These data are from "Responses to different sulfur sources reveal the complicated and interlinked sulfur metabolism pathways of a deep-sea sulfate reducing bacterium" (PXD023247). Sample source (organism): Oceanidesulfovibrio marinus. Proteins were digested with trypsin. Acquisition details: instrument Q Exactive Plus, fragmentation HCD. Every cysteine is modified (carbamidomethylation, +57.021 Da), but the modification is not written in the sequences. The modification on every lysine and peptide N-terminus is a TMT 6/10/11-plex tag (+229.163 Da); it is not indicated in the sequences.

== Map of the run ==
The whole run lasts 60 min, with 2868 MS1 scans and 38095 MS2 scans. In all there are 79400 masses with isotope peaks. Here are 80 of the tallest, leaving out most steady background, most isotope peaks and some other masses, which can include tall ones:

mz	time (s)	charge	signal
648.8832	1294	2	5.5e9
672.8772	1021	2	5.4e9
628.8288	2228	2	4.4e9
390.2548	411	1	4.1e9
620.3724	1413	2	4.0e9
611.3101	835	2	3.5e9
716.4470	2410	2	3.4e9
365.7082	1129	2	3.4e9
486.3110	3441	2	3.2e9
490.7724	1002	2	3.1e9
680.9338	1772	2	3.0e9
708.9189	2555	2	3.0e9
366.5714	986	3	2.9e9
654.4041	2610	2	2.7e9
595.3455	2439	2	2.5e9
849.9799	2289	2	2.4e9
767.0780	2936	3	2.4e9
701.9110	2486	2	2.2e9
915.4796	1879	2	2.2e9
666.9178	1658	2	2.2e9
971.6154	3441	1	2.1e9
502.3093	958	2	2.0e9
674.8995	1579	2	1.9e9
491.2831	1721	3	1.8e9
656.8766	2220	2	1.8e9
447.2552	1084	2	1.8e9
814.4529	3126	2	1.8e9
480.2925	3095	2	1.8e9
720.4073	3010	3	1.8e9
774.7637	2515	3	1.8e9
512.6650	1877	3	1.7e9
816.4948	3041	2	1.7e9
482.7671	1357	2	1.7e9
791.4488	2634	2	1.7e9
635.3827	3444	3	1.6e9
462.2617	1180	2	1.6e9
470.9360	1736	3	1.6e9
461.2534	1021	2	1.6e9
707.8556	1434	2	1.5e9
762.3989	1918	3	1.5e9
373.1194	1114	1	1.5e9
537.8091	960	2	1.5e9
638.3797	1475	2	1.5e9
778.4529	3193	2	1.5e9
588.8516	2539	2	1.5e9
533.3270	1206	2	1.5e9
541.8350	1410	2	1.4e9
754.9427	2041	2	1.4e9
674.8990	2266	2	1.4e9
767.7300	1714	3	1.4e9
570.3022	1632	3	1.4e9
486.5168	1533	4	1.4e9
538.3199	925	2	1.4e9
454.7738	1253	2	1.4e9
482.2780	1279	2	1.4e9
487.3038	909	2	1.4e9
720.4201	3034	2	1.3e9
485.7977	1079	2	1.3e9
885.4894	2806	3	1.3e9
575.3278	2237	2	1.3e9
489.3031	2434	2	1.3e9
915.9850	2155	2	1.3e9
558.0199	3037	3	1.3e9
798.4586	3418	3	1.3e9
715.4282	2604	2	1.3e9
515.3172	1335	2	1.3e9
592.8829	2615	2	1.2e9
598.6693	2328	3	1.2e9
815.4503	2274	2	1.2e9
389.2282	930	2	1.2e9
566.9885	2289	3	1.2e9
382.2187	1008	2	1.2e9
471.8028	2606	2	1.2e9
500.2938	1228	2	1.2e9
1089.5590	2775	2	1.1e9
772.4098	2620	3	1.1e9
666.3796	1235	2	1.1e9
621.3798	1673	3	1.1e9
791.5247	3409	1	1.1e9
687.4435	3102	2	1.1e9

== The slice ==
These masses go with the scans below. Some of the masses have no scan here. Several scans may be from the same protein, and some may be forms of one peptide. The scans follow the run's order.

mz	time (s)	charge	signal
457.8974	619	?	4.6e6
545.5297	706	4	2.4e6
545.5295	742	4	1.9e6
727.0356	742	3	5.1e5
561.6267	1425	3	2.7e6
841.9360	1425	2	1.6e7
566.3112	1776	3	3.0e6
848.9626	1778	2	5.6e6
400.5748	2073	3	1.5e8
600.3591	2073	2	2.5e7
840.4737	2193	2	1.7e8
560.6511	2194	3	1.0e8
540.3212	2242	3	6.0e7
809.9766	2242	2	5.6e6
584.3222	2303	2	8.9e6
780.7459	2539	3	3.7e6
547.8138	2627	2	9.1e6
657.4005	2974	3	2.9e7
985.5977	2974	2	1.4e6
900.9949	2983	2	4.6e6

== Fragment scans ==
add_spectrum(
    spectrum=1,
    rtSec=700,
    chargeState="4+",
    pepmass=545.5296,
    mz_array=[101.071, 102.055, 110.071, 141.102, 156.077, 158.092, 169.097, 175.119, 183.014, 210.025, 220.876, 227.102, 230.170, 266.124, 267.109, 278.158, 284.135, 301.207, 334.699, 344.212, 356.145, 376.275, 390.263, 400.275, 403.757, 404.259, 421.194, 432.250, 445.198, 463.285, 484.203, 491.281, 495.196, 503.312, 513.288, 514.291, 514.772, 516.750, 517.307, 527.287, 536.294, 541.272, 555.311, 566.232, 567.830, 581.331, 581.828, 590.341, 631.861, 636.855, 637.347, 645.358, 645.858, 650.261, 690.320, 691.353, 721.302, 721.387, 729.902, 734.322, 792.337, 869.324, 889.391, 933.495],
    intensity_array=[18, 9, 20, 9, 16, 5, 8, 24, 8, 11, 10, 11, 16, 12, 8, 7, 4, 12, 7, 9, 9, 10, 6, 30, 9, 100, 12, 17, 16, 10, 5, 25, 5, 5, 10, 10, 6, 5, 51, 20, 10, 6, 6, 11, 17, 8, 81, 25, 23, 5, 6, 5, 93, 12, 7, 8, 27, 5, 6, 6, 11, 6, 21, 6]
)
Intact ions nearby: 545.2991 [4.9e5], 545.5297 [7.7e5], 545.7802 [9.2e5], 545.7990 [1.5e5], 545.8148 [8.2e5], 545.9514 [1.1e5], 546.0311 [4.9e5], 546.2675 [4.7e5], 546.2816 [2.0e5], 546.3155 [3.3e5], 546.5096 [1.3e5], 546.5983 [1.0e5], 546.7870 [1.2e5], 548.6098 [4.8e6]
Best match: GYKPEEQPAANN(+0.98)HQH (prob. 70%); else GYKPEEQPAAN(+0.98)NHQH (prob. 30%)
Source protein: Lon protease (lon, A0ABX6NC79)
Annotation, taking the likeliest candidate: {"imm Q": 101.071, "imm E": 102.055, "imm H": 110.071, "internal PA-CO": 141.102, "y1": 156.077, "internal PA": 169.097, "internal PE": 227.102, "tag ion": 230.170, "y2-H2O": 266.124, "y2-NH3": 267.109, "y2": 284.135, "internal PEE": 356.145, "b3++": 404.259, "y3": 421.194, "y8++": 445.198, "internal PEEQ": 484.203, "internal NN(+0.98)HQ": 495.196, "b5++": 517.307, "prec-NH3++++": 541.272, "b6++": 581.828, "b7-H2O++": 636.855, "b7-NH3++": 637.347, "b7++": 645.858, "y5": 650.261, "y6": 721.302, "b9-NH3++": 721.387, "b9++": 729.902, "y7": 792.337, "y8": 889.391}

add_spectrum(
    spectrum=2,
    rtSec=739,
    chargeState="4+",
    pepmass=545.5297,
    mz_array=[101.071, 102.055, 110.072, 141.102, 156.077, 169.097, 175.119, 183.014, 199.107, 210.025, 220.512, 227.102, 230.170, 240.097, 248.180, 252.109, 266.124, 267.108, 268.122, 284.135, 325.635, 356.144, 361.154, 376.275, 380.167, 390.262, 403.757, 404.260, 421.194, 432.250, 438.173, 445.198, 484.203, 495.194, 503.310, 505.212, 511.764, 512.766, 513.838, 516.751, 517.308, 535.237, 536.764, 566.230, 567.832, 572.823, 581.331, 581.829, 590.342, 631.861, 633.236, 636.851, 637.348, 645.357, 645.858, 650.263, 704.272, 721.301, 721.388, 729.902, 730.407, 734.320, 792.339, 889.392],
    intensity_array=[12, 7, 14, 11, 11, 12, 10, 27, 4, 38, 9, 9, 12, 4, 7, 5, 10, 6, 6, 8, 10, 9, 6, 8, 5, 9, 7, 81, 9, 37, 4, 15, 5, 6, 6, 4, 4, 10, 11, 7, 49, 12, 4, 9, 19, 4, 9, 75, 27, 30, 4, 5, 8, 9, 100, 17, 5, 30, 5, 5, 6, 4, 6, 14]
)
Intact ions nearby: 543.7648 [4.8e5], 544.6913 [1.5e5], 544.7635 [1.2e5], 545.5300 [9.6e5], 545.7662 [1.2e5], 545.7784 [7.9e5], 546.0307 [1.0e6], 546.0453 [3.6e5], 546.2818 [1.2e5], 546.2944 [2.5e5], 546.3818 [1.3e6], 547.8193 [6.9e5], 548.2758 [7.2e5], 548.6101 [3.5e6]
Best match: GYKPEEQPAAN(+0.98)NHQH (prob. 90%); else GYKPEEQPAANN(+0.98)HQH (prob. 5%)
Source protein: Lon protease (lon, A0ABX6NC79)
Annotation, taking the likeliest candidate: {"imm Q": 101.071, "imm E": 102.055, "imm H": 110.072, "internal PA-CO": 141.102, "y1": 156.077, "internal PA": 169.097, "internal PE-CO": 199.107, "internal PE": 227.102, "tag ion": 230.170, "internal NH": 252.109, "y2-H2O": 266.124, "y2-NH3": 267.108, "y4++": 268.122, "y2": 284.135, "y5++": 325.635, "internal PEE": 356.144, "y6++": 361.154, "internal NHQ": 380.167, "b3++": 404.260, "y3": 421.194, "internal AN(+0.98)NH": 438.173, "y8++": 445.198, "internal PEEQ": 484.203, "internal N(+0.98)NHQ": 495.194, "b5++": 517.308, "y4": 535.237, "b6-H2O++": 572.823, "b6++": 581.829, "y5-NH3": 633.236, "b7-H2O++": 636.851, "b7-NH3++": 637.348, "b7++": 645.858, "y5": 650.263, "y6-NH3": 704.272, "y6": 721.301, "b9-NH3++": 721.388, "b9++": 729.902, "b9++ 13C": 730.407, "y7": 792.339, "y8": 889.392}

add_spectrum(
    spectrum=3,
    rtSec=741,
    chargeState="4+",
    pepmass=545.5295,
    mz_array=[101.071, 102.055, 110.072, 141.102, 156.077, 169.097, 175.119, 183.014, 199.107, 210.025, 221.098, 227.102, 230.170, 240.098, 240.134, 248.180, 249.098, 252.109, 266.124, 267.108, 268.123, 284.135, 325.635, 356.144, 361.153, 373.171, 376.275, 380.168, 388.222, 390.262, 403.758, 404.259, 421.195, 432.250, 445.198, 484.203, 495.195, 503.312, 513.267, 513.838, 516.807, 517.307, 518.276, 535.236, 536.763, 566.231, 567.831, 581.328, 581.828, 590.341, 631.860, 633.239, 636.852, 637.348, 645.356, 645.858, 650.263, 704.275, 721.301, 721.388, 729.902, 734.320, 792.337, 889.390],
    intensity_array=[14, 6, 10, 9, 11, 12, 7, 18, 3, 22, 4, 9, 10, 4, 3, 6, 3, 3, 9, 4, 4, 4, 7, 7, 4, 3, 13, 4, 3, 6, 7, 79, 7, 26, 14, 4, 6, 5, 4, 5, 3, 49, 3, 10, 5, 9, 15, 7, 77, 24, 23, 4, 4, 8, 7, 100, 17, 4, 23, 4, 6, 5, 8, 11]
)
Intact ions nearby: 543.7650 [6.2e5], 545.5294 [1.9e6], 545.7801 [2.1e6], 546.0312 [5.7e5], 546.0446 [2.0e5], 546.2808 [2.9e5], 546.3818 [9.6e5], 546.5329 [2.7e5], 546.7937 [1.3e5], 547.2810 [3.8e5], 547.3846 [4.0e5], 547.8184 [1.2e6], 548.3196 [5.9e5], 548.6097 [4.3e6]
Same precursor as scan 2 and at about the same time. The peaks in common include that scan's y4++, y5, y5++, y6, y6++, y7, y8 and y8++.
Best match: GYKPEEQPAAN(+0.98)NHQH (prob. 90%); else GYKPEEQPAANN(+0.98)HQH (prob. 5%)
Source protein: Lon protease (lon, A0ABX6NC79)
Annotation, taking the likeliest candidate: {"imm Q": 101.071, "imm E": 102.055, "imm H": 110.072, "internal PA-CO": 141.102, "y1": 156.077, "internal PA": 169.097, "internal PE-CO": 199.107, "internal PE": 227.102, "tag ion": 230.170, "internal PAA": 240.134, "internal NH": 252.109, "y2-H2O": 266.124, "y2-NH3": 267.108, "y4++": 268.123, "y2": 284.135, "y5++": 325.635, "internal PEE": 356.144, "y6++": 361.153, "internal NHQ": 380.168, "b3++": 404.259, "y3": 421.195, "y8++": 445.198, "internal PEEQ": 484.203, "internal N(+0.98)NHQ": 495.195, "b5++": 517.307, "y4": 535.236, "b6++": 581.828, "y5-NH3": 633.239, "b7-H2O++": 636.852, "b7-NH3++": 637.348, "b7++": 645.858, "y5": 650.263, "y6-NH3": 704.275, "y6": 721.301, "b9-NH3++": 721.388, "b9++": 729.902, "y7": 792.337, "y8": 889.390}

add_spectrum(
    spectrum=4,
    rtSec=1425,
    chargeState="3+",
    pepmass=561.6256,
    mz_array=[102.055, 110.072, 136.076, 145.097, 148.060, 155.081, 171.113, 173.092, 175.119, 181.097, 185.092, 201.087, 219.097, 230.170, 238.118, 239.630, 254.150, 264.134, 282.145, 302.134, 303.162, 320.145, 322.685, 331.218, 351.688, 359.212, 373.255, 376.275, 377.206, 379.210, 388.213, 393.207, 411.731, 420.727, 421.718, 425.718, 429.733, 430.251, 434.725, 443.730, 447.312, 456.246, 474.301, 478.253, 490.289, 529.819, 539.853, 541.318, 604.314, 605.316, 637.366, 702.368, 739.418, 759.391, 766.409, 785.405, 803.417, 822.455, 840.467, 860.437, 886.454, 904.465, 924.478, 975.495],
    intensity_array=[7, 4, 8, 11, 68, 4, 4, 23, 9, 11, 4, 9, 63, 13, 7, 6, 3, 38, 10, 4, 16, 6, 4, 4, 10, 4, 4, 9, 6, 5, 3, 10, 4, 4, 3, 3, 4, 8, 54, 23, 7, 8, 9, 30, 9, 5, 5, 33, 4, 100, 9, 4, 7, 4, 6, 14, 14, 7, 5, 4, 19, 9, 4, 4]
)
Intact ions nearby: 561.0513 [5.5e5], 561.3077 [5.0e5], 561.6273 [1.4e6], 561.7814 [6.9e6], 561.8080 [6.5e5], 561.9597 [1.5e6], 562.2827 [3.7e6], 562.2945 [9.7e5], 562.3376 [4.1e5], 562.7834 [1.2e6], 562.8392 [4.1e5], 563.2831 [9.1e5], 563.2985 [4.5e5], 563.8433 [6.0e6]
Best match: TM(+15.99)PPSSAEYTVVR (prob. 90%)
Source protein: Lon protease (lon, A0ABX6NC79)
Annotation: {"imm E": 102.055, "imm Y": 136.076, "y1": 175.119, "tag ion": 230.170, "b1": 331.218, "y3": 373.255, "y4": 474.301, "b2": 478.253, "y5": 637.366, "b5": 759.391, "y6": 766.409, "y8": 924.478}
Likely co-fragmented peptide: M(+15.99)IDPTTAE (2+, m/z 561.78): y1 148.060, y2 219.097, y3 320.145, b2 490.289, b3 605.316, b4 702.368, b5 803.417, b6 904.465, b7 975.495

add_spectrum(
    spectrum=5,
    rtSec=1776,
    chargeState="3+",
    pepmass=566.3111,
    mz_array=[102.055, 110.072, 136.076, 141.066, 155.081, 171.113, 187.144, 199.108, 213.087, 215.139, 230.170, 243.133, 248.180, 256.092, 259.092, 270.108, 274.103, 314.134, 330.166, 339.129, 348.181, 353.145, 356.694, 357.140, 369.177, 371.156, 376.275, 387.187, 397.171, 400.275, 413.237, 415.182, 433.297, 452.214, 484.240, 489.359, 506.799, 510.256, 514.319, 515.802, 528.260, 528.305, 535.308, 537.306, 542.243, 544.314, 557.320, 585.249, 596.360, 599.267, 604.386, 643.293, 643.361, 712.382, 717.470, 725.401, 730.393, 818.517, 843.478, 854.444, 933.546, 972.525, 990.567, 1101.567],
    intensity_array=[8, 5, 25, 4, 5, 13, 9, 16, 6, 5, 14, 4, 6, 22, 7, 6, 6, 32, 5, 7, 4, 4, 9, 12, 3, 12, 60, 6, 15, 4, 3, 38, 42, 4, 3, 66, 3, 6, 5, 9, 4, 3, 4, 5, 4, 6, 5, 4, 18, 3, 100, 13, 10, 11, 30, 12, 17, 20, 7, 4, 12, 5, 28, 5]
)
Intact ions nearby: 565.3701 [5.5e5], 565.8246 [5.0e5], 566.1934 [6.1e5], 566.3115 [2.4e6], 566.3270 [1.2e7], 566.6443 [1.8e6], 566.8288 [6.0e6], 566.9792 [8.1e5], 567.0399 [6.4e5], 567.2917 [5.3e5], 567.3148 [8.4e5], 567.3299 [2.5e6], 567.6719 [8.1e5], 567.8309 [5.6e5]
Best match: AVNESLEEYGK (prob. 99%)
Source protein: Lon protease (lon, A0ABX6NC79)
Annotation: {"imm E": 102.055, "imm Y": 136.076, "tag ion": 230.170, "internal ESL": 330.166, "y1": 376.275, "b2": 400.275, "y2": 433.297, "b3": 514.319, "y3": 596.360, "b4": 643.361, "b5-H2O": 712.382, "y4": 725.401, "b5": 730.393, "b6": 843.478, "y5": 854.444, "b7": 972.525, "b8": 1101.567}

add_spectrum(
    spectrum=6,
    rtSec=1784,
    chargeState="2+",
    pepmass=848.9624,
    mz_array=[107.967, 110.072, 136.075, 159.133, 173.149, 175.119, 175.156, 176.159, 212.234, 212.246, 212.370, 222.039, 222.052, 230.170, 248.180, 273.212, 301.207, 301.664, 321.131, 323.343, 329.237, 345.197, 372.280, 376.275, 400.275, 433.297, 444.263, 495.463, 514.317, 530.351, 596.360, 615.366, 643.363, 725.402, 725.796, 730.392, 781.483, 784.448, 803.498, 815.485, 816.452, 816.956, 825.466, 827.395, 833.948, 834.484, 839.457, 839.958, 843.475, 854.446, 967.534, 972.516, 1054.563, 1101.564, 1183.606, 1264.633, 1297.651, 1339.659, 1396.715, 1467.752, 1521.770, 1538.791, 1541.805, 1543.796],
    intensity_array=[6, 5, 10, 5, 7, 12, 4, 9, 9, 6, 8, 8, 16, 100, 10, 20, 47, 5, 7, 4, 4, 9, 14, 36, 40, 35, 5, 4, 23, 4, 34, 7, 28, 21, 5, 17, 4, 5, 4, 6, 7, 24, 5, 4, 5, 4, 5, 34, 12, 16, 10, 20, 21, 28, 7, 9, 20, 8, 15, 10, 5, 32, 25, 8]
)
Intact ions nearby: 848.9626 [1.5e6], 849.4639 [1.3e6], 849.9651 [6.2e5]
Same neutral mass as scan 5, at another charge and at about the same time. The peaks in common include scan 5's b6, b7, b8, y1, y2, y3, y4 and y5.
Best match: AVNESLEEYGK (prob. 99%)
Source protein: Lon protease (lon, A0ABX6NC79)
Annotation: {"imm Y": 136.075, "tag ion": 230.170, "a1": 273.212, "b1": 301.207, "a2": 372.280, "y1": 376.275, "b2": 400.275, "y2": 433.297, "b3": 514.317, "y3": 596.360, "a4": 615.366, "b4": 643.363, "y4": 725.402, "b5": 730.392, "a6": 815.485, "b6-H2O": 825.466, "prec-H2O++": 839.958, "b6": 843.475, "y5": 854.446, "y6": 967.534, "b7": 972.516, "y7": 1054.563, "b8": 1101.564, "y8": 1183.606, "b9": 1264.633, "y9": 1297.651, "y10": 1396.715}

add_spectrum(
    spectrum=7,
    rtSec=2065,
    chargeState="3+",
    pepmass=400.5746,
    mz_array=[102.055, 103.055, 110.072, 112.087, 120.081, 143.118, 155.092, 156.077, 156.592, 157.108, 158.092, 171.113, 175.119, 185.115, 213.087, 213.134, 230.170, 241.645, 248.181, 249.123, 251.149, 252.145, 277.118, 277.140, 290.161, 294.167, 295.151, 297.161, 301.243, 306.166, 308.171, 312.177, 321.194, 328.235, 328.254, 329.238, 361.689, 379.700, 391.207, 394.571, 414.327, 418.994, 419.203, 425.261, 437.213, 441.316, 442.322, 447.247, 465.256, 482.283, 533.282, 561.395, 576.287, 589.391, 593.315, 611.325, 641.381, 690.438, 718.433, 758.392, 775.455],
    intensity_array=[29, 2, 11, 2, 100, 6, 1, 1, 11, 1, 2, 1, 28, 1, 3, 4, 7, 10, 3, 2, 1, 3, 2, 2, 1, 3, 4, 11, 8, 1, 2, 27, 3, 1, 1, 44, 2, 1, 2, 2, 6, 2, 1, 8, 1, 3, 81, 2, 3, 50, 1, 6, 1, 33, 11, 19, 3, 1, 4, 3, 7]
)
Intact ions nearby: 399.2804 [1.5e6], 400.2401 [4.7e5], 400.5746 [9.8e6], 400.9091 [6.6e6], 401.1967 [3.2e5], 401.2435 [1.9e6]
Best match: VLFEGLHR (prob. 99%)
Source protein: Lon protease (lon, A0ABX6NC79)
Annotation: {"imm E": 102.055, "imm H": 110.072, "imm R-NH3": 112.087, "imm F": 120.081, "internal GL-CO": 143.118, "y2++": 156.592, "y1-H2O": 157.108, "y1-NH3": 158.092, "internal GL": 171.113, "y1": 175.119, "y3++": 213.134, "tag ion": 230.170, "y4++": 241.645, "internal FE-CO": 249.123, "internal LH": 251.149, "internal FE": 277.118, "y2-H2O": 294.167, "y2-NH3": 295.151, "y5-H2O++": 297.161, "a1": 301.243, "y5++": 306.166, "internal GLH": 308.171, "y2": 312.177, "b1": 329.238, "y6++": 379.700, "prec-H2O+++": 394.571, "a2": 414.327, "y3": 425.261, "internal EGLH": 437.213, "b2": 442.322, "y4-NH3": 465.256, "y4": 482.283, "a3": 561.395, "b3": 589.391, "y5-H2O": 593.315, "y5": 611.325, "a4": 690.438, "b4": 718.433, "y6": 758.392, "b5": 775.455}

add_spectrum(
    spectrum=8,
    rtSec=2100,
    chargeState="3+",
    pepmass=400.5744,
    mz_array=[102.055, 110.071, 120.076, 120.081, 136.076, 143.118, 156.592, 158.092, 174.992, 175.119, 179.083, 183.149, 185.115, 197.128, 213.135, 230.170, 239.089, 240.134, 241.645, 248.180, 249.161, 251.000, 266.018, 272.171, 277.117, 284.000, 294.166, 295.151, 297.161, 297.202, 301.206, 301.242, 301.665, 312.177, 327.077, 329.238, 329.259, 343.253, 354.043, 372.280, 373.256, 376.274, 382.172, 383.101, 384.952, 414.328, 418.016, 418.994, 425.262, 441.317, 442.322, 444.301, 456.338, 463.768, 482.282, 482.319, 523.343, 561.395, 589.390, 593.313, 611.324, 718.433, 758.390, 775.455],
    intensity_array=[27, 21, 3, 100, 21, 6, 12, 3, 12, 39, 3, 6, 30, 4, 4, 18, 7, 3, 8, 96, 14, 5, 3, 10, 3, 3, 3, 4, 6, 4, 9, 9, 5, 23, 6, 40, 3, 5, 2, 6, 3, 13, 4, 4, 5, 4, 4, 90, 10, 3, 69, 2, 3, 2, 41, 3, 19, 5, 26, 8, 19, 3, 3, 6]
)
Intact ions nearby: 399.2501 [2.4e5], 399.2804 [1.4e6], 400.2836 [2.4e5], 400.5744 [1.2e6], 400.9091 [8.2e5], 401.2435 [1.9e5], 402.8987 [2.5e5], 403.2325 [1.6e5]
The same precursor as scan 7. Shared peaks include that scan's y2, y2++, y3, y3++, y4, y4++, y5 and y6.
Best match: VLFEGLHR (prob. 99%)
Source protein: Lon protease (lon, A0ABX6NC79)
Annotation: {"imm E": 102.055, "imm H": 110.071, "imm F": 120.081, "y2++": 156.592, "y1-NH3": 158.092, "y1": 175.119, "y3++": 213.135, "tag ion": 230.170, "y4++": 241.645, "internal FE": 277.117, "y2-H2O": 294.166, "y2-NH3": 295.151, "y5-H2O++": 297.161, "a1": 301.242, "y2": 312.177, "b1": 329.238, "a2": 414.328, "y3": 425.262, "b2": 442.322, "y4": 482.282, "a3": 561.395, "b3": 589.390, "y5-H2O": 593.313, "y5": 611.324, "b4": 718.433, "y6": 758.390, "b5": 775.455}

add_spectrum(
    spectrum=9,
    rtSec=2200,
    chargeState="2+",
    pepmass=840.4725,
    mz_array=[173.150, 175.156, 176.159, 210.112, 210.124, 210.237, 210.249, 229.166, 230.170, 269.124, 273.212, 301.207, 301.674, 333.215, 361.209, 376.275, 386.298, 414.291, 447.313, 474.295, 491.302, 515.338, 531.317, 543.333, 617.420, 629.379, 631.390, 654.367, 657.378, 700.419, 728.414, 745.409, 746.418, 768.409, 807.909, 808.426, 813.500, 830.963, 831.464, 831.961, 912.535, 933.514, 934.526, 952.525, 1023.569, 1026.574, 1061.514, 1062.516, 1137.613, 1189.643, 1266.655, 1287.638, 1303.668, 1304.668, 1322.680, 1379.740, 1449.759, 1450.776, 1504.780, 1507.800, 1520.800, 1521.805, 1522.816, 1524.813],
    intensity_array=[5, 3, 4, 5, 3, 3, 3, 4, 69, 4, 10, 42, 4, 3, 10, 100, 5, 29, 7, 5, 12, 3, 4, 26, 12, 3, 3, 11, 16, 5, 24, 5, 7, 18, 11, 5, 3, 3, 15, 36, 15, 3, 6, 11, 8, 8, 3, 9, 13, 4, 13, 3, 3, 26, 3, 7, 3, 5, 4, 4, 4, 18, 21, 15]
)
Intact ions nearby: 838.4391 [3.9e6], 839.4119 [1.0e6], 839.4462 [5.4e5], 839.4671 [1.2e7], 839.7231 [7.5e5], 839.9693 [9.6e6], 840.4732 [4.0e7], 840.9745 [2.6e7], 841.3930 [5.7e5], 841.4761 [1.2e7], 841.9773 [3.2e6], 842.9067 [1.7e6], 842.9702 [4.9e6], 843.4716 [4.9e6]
Best match: AIENALANYDK (prob. 99%)
Source protein: Lon protease (lon, A0ABX6NC79)
Annotation: {"tag ion": 230.170, "a1": 273.212, "b1": 301.207, "y1": 376.275, "a2": 386.298, "b2": 414.291, "y2": 491.302, "a3": 515.338, "b3": 543.333, "a4": 629.379, "y3": 654.367, "b4": 657.378, "a5": 700.419, "b5": 728.414, "y4": 768.409, "prec-H2O++": 831.464, "prec-NH3++": 831.961, "b7": 912.535, "y6-H2O": 934.526, "y6": 952.525, "y7": 1023.569, "b8": 1026.574, "y8": 1137.613, "b9": 1189.643, "y9": 1266.655, "b10-NH3": 1287.638, "b10": 1304.668, "y10": 1379.740}

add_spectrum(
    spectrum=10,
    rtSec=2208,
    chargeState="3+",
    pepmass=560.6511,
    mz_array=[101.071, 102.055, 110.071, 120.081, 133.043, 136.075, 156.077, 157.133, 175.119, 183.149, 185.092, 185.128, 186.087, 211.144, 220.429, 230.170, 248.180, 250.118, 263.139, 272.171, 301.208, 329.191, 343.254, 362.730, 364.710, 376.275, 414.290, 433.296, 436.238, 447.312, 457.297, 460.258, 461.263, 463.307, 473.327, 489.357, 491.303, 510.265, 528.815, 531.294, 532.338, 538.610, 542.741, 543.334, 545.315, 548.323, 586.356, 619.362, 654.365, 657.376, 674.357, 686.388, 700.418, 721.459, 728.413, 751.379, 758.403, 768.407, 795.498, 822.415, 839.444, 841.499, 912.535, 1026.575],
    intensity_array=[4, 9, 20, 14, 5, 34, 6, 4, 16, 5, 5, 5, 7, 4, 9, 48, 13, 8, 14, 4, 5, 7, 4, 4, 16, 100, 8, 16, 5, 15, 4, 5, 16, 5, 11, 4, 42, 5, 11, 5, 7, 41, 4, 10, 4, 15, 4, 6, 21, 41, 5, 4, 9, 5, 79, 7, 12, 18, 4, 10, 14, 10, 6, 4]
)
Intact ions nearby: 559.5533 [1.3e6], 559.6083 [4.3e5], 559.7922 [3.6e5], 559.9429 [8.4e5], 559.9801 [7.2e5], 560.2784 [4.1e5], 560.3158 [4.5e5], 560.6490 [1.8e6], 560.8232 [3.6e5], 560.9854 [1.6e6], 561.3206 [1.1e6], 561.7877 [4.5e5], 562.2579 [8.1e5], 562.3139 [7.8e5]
The same neutral mass as scan 9, at another charge and at about the same time. Recurring here: that scan's b4, b5, b7, b8, y1, y2, y3 and y4.
Best match: AIENALANYDK (prob. 99%)
Source protein: Lon protease (lon, A0ABX6NC79)
Annotation: {"imm E": 102.055, "imm Y": 136.075, "internal AL-CO": 157.133, "internal AL": 185.128, "internal NA": 186.087, "tag ion": 230.170, "b1": 301.208, "y1": 376.275, "b2": 414.290, "y2": 491.303, "b3": 543.334, "y3": 654.365, "b4": 657.376, "a5": 700.418, "b5": 728.413, "y4-NH3": 751.379, "y4": 768.407, "y5-NH3": 822.415, "y5": 839.444, "b6": 841.499, "b7": 912.535, "b8": 1026.575}

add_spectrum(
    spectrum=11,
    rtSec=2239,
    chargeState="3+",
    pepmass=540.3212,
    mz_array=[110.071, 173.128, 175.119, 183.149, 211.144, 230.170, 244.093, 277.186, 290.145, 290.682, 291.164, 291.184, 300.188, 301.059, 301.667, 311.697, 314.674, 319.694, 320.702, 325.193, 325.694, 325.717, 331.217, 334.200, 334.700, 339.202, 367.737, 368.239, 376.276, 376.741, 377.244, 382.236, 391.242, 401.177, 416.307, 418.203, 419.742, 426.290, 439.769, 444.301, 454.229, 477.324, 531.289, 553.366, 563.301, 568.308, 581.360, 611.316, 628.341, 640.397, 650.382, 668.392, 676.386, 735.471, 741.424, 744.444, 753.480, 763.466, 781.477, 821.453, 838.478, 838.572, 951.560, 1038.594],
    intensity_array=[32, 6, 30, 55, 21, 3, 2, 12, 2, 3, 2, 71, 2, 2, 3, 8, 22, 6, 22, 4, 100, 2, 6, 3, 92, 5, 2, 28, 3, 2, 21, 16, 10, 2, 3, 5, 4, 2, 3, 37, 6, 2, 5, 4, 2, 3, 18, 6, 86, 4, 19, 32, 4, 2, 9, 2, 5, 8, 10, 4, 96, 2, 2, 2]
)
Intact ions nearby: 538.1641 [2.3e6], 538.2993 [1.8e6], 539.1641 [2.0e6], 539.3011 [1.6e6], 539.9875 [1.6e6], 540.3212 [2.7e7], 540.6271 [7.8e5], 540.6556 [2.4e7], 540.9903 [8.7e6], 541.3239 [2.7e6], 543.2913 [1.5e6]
Best match: TLHSIPLPLQDR (prob. 99%)
Source protein: Lon protease (lon, A0ABX6NC79)
Annotation: {"imm H": 110.071, "y1": 175.119, "internal IP-CO": 183.149, "internal IP": 211.144, "tag ion": 230.170, "internal QD": 244.093, "y2": 290.145, "b3++": 291.184, "y5++": 314.674, "b4-H2O++": 325.694, "b1": 331.217, "b4++": 334.700, "internal PLQ": 339.202, "b5-H2O++": 382.236, "b5++": 391.242, "y3-NH3": 401.177, "a2": 416.307, "y3": 418.203, "y7++": 419.742, "b2-H2O": 426.290, "b6++": 439.769, "b2": 444.301, "internal PLQD": 454.229, "y4": 531.289, "a3": 553.366, "b3": 581.360, "y5-NH3": 611.316, "y5": 628.341, "a4": 640.397, "b4-H2O": 650.382, "b4": 668.392, "y6": 741.424, "a5": 753.480, "b5-H2O": 763.466, "b5": 781.477, "y7-NH3": 821.453, "y7": 838.478, "y8": 951.560, "y9": 1038.594}

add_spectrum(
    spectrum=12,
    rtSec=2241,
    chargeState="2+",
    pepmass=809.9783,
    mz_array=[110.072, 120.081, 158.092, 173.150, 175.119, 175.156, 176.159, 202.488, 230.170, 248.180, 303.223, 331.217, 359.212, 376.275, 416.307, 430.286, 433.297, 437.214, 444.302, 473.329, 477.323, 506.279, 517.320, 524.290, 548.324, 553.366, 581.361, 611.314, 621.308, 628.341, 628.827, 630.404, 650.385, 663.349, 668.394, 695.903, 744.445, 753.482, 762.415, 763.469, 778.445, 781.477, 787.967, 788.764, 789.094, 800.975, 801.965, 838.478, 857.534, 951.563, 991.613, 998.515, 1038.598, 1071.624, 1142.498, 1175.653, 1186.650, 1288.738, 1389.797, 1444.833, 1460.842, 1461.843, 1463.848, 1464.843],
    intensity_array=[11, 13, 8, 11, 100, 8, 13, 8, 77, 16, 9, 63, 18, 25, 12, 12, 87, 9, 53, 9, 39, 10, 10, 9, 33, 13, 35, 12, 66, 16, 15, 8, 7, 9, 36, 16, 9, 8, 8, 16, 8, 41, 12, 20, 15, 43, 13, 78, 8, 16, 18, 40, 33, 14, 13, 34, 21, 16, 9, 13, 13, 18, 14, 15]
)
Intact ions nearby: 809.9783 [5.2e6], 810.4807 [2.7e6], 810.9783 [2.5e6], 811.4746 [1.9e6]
Same neutral mass as scan 11, in a different charge state and at about the same time. The peaks in common include that scan's b3, b4, b5, y1, y5, y7, y8 and y9.
Best match: TLHSIPLPLQDR (prob. 99%)
Source protein: Lon protease (lon, A0ABX6NC79)
Annotation: {"imm H": 110.072, "y1-NH3": 158.092, "y1": 175.119, "tag ion": 230.170, "a1": 303.223, "b1": 331.217, "a2": 416.307, "b2": 444.302, "a3": 553.366, "b3": 581.361, "y5-NH3": 611.314, "y5": 628.341, "b4-H2O": 650.385, "b4": 668.394, "a5": 753.482, "b5-H2O": 763.469, "b5": 781.477, "prec-H2O++": 800.975, "y7": 838.478, "y8": 951.563, "b7": 991.613, "y9": 1038.598, "y10": 1175.653, "y11": 1288.738, "b11": 1444.833}

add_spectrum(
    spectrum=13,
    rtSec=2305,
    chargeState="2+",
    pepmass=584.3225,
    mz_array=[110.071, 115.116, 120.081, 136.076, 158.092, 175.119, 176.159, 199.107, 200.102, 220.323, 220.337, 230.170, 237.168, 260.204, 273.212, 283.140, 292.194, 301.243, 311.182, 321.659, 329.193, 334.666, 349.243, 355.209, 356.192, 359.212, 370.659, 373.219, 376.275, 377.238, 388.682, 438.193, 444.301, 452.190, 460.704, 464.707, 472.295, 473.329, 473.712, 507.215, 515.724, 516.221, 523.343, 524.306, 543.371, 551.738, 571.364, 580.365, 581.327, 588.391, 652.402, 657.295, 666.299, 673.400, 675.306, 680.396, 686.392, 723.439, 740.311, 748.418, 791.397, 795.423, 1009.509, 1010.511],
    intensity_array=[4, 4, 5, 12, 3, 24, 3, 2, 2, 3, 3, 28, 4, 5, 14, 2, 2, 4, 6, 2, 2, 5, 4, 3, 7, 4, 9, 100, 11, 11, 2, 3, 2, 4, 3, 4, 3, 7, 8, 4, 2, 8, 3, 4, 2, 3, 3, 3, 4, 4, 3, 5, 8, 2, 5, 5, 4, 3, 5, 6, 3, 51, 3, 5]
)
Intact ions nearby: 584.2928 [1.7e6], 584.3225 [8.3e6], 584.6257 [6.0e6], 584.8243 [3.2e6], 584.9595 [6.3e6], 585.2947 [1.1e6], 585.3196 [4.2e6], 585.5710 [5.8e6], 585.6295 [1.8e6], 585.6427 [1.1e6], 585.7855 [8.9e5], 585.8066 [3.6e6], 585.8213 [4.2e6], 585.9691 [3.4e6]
Best match: FFGVDPTR (prob. 99%)
Source protein: histidine kinase (E8L03_20330, A0ABX6NKB4)
Annotation: {"imm F": 120.081, "y1-NH3": 158.092, "y1": 175.119, "internal PT": 199.107, "tag ion": 230.170, "a1": 349.243, "y3-H2O": 355.209, "y3-NH3": 356.192, "y3": 373.219, "b1": 377.238, "b2": 524.306, "b3": 581.327, "a4": 652.402, "b4": 680.396, "y7": 791.397, "b5": 795.423}

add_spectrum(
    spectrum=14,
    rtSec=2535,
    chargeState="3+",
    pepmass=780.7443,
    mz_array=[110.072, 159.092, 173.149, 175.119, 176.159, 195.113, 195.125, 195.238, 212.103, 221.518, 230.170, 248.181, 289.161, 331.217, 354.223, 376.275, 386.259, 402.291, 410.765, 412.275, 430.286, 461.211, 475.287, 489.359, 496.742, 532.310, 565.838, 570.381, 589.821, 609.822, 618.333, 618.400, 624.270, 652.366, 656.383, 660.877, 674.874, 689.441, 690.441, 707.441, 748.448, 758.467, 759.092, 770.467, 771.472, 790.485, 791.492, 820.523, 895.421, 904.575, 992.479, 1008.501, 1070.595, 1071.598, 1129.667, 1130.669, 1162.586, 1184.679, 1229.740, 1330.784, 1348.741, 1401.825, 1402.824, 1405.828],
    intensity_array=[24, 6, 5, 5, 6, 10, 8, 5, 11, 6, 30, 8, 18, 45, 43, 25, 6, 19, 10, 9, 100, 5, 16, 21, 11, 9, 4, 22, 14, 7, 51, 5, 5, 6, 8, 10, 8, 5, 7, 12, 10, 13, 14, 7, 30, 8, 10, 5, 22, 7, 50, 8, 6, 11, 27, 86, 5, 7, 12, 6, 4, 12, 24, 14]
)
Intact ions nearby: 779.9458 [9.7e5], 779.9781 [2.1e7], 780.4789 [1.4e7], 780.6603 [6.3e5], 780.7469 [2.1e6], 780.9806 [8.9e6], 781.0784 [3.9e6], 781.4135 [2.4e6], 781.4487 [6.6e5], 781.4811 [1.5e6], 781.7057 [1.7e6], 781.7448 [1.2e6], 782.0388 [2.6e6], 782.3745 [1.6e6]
Best match: GLGIHIENDGLPGTLYGDGGR (prob. 99%)
Source protein: histidine kinase (E8L03_20330, A0ABX6NKB4)
Annotation: {"imm H": 110.072, "y1": 175.119, "tag ion": 230.170, "y3": 289.161, "b5++": 354.223, "b6++": 410.765, "y5": 461.211, "b7++": 475.287, "y10++": 496.742, "b8++": 532.310, "b4": 570.381, "b9++": 589.821, "b10-NH3++": 609.822, "b10++": 618.333, "y6": 624.270, "b11++": 674.874, "b5": 707.441, "b6": 820.523, "y9": 895.421, "y10": 992.479, "y12": 1162.586, "b11": 1348.741}
Likely co-fragmented peptide: TVPELTAELK (2+, m/z 779.98): y1 376.275, b2 430.286, y2 489.359, y3 618.400, b4 656.383, y4 689.441, y5 790.485, b8 1070.595, y8 1129.667

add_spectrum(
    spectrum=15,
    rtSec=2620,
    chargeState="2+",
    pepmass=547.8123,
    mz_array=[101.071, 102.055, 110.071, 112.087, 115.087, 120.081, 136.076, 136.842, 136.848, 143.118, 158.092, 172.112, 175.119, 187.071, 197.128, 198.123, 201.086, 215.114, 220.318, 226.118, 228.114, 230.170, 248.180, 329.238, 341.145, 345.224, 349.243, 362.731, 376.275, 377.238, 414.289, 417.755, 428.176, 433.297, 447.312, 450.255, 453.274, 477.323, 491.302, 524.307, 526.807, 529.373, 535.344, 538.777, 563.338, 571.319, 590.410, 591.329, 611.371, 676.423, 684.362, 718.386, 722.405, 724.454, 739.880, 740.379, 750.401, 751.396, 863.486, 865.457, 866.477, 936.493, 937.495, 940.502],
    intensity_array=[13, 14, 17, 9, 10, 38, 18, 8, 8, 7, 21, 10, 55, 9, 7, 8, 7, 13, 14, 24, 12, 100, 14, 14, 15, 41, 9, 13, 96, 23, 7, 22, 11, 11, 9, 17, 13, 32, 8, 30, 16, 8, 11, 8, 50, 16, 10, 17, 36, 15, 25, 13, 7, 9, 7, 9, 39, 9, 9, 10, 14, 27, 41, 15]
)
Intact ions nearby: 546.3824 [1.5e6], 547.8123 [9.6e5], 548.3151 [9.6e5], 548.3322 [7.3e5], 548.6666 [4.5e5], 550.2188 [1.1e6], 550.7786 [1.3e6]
Best match: FFPELGR (prob. 99%)
Source protein: histidine kinase (E8L03_20330, A0ABX6NKB4)
Annotation: {"imm E": 102.055, "imm R-NH3": 112.087, "imm F": 120.081, "y1-NH3": 158.092, "y1": 175.119, "y2-NH3": 215.114, "tag ion": 230.170, "y3": 345.224, "a1": 349.243, "b1": 377.238, "b2": 524.307, "y5": 571.319, "y6": 718.386, "a4": 722.405, "b4": 750.401, "b5": 863.486}

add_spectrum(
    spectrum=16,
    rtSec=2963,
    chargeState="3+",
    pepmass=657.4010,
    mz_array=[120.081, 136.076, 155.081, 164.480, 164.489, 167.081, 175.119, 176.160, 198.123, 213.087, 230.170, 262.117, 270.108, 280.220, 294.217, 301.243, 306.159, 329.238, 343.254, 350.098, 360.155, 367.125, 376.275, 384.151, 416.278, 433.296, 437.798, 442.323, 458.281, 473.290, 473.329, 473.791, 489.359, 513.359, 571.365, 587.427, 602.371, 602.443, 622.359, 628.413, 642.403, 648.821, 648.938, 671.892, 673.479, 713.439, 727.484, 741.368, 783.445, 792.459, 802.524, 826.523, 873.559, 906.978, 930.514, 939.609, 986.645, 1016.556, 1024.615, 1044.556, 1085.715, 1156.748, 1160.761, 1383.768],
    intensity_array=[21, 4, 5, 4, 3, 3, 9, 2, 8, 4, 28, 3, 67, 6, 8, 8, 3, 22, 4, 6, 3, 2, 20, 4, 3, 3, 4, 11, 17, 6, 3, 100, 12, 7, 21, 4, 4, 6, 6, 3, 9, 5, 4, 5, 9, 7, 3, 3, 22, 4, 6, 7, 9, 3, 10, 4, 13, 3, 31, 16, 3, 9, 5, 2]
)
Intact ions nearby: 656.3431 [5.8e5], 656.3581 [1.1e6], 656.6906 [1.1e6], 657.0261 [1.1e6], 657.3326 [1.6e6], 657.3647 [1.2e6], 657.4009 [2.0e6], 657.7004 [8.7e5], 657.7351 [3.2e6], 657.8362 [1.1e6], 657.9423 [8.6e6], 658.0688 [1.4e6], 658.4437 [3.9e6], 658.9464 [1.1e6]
Best match: KPFDPAEVIQIVR (prob. 99%)
Source protein: Response regulator (DQK91_07415, A0A6P1ZIU4)
Annotation: {"imm F": 120.081, "y1": 175.119, "tag ion": 230.170, "b1++": 294.217, "internal PFD": 360.155, "b3++": 416.278, "b4++": 473.791, "b1": 587.427, "b7++": 622.359, "y5": 628.413, "b8++": 671.892, "y6": 727.484, "b10++": 792.459, "y9": 1024.615, "y12": 1383.768}
Likely co-fragmented peptide: VLAEALLK (2+, m/z 657.94): y1 376.275, b2 442.323, y2 489.359, b3 513.359, y3 602.443, b4 642.403, y4 673.479, b5 713.439, y5 802.524, b6 826.523, y6 873.559, b7 939.609, y7 986.645

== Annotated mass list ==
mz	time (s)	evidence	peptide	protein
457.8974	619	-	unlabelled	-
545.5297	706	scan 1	GYKPEEQPAANN(+0.98)HQH (site uncertain)	lon
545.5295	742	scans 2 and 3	GYKPEEQPAAN(+0.98)NHQH (site uncertain)	lon
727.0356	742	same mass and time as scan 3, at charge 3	GYKPEEQPAAN(+0.98)NHQH (site uncertain)	lon
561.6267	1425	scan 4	TM(+15.99)PPSSAEYTVVR	lon
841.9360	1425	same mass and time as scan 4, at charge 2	TM(+15.99)PPSSAEYTVVR	lon
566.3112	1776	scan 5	AVNESLEEYGK	lon
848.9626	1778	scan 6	AVNESLEEYGK	lon
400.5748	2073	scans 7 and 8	VLFEGLHR	lon
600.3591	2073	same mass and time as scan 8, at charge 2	VLFEGLHR	lon
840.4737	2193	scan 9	AIENALANYDK	lon
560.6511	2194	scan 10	AIENALANYDK	lon
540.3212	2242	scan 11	TLHSIPLPLQDR	lon
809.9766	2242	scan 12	TLHSIPLPLQDR	lon
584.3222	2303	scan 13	FFGVDPTR	histidine kinase (A0ABX6NKB4)
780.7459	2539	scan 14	GLGIHIENDGLPGTLYGDGGR	histidine kinase (A0ABX6NKB4)
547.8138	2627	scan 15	FFPELGR	histidine kinase (A0ABX6NKB4)
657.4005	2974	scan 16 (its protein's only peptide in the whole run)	KPFDPAEVIQIVR	Response regulator (A0A6P1ZIU4) (rests on one peptide)
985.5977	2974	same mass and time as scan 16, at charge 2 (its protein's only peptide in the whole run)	KPFDPAEVIQIVR	Response regulator (A0A6P1ZIU4) (rests on one peptide)
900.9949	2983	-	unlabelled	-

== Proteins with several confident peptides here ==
- Scans 1, 2, 3, 4, 5, 6, 7, 8, 9, 10, 11 and 12: 6 peptides of Lon protease (lon, A0ABX6NC79). These scans cover residues 46-56, 98-105, 145-155, 292-304, 486-497 and 808-822 of its 822 residues.
- Scans 13, 14 and 15: 3 peptides of histidine kinase (E8L03_20330, A0ABX6NKB4). These scans cover residues 76-83, 248-254 and 519-539 of its 804 residues.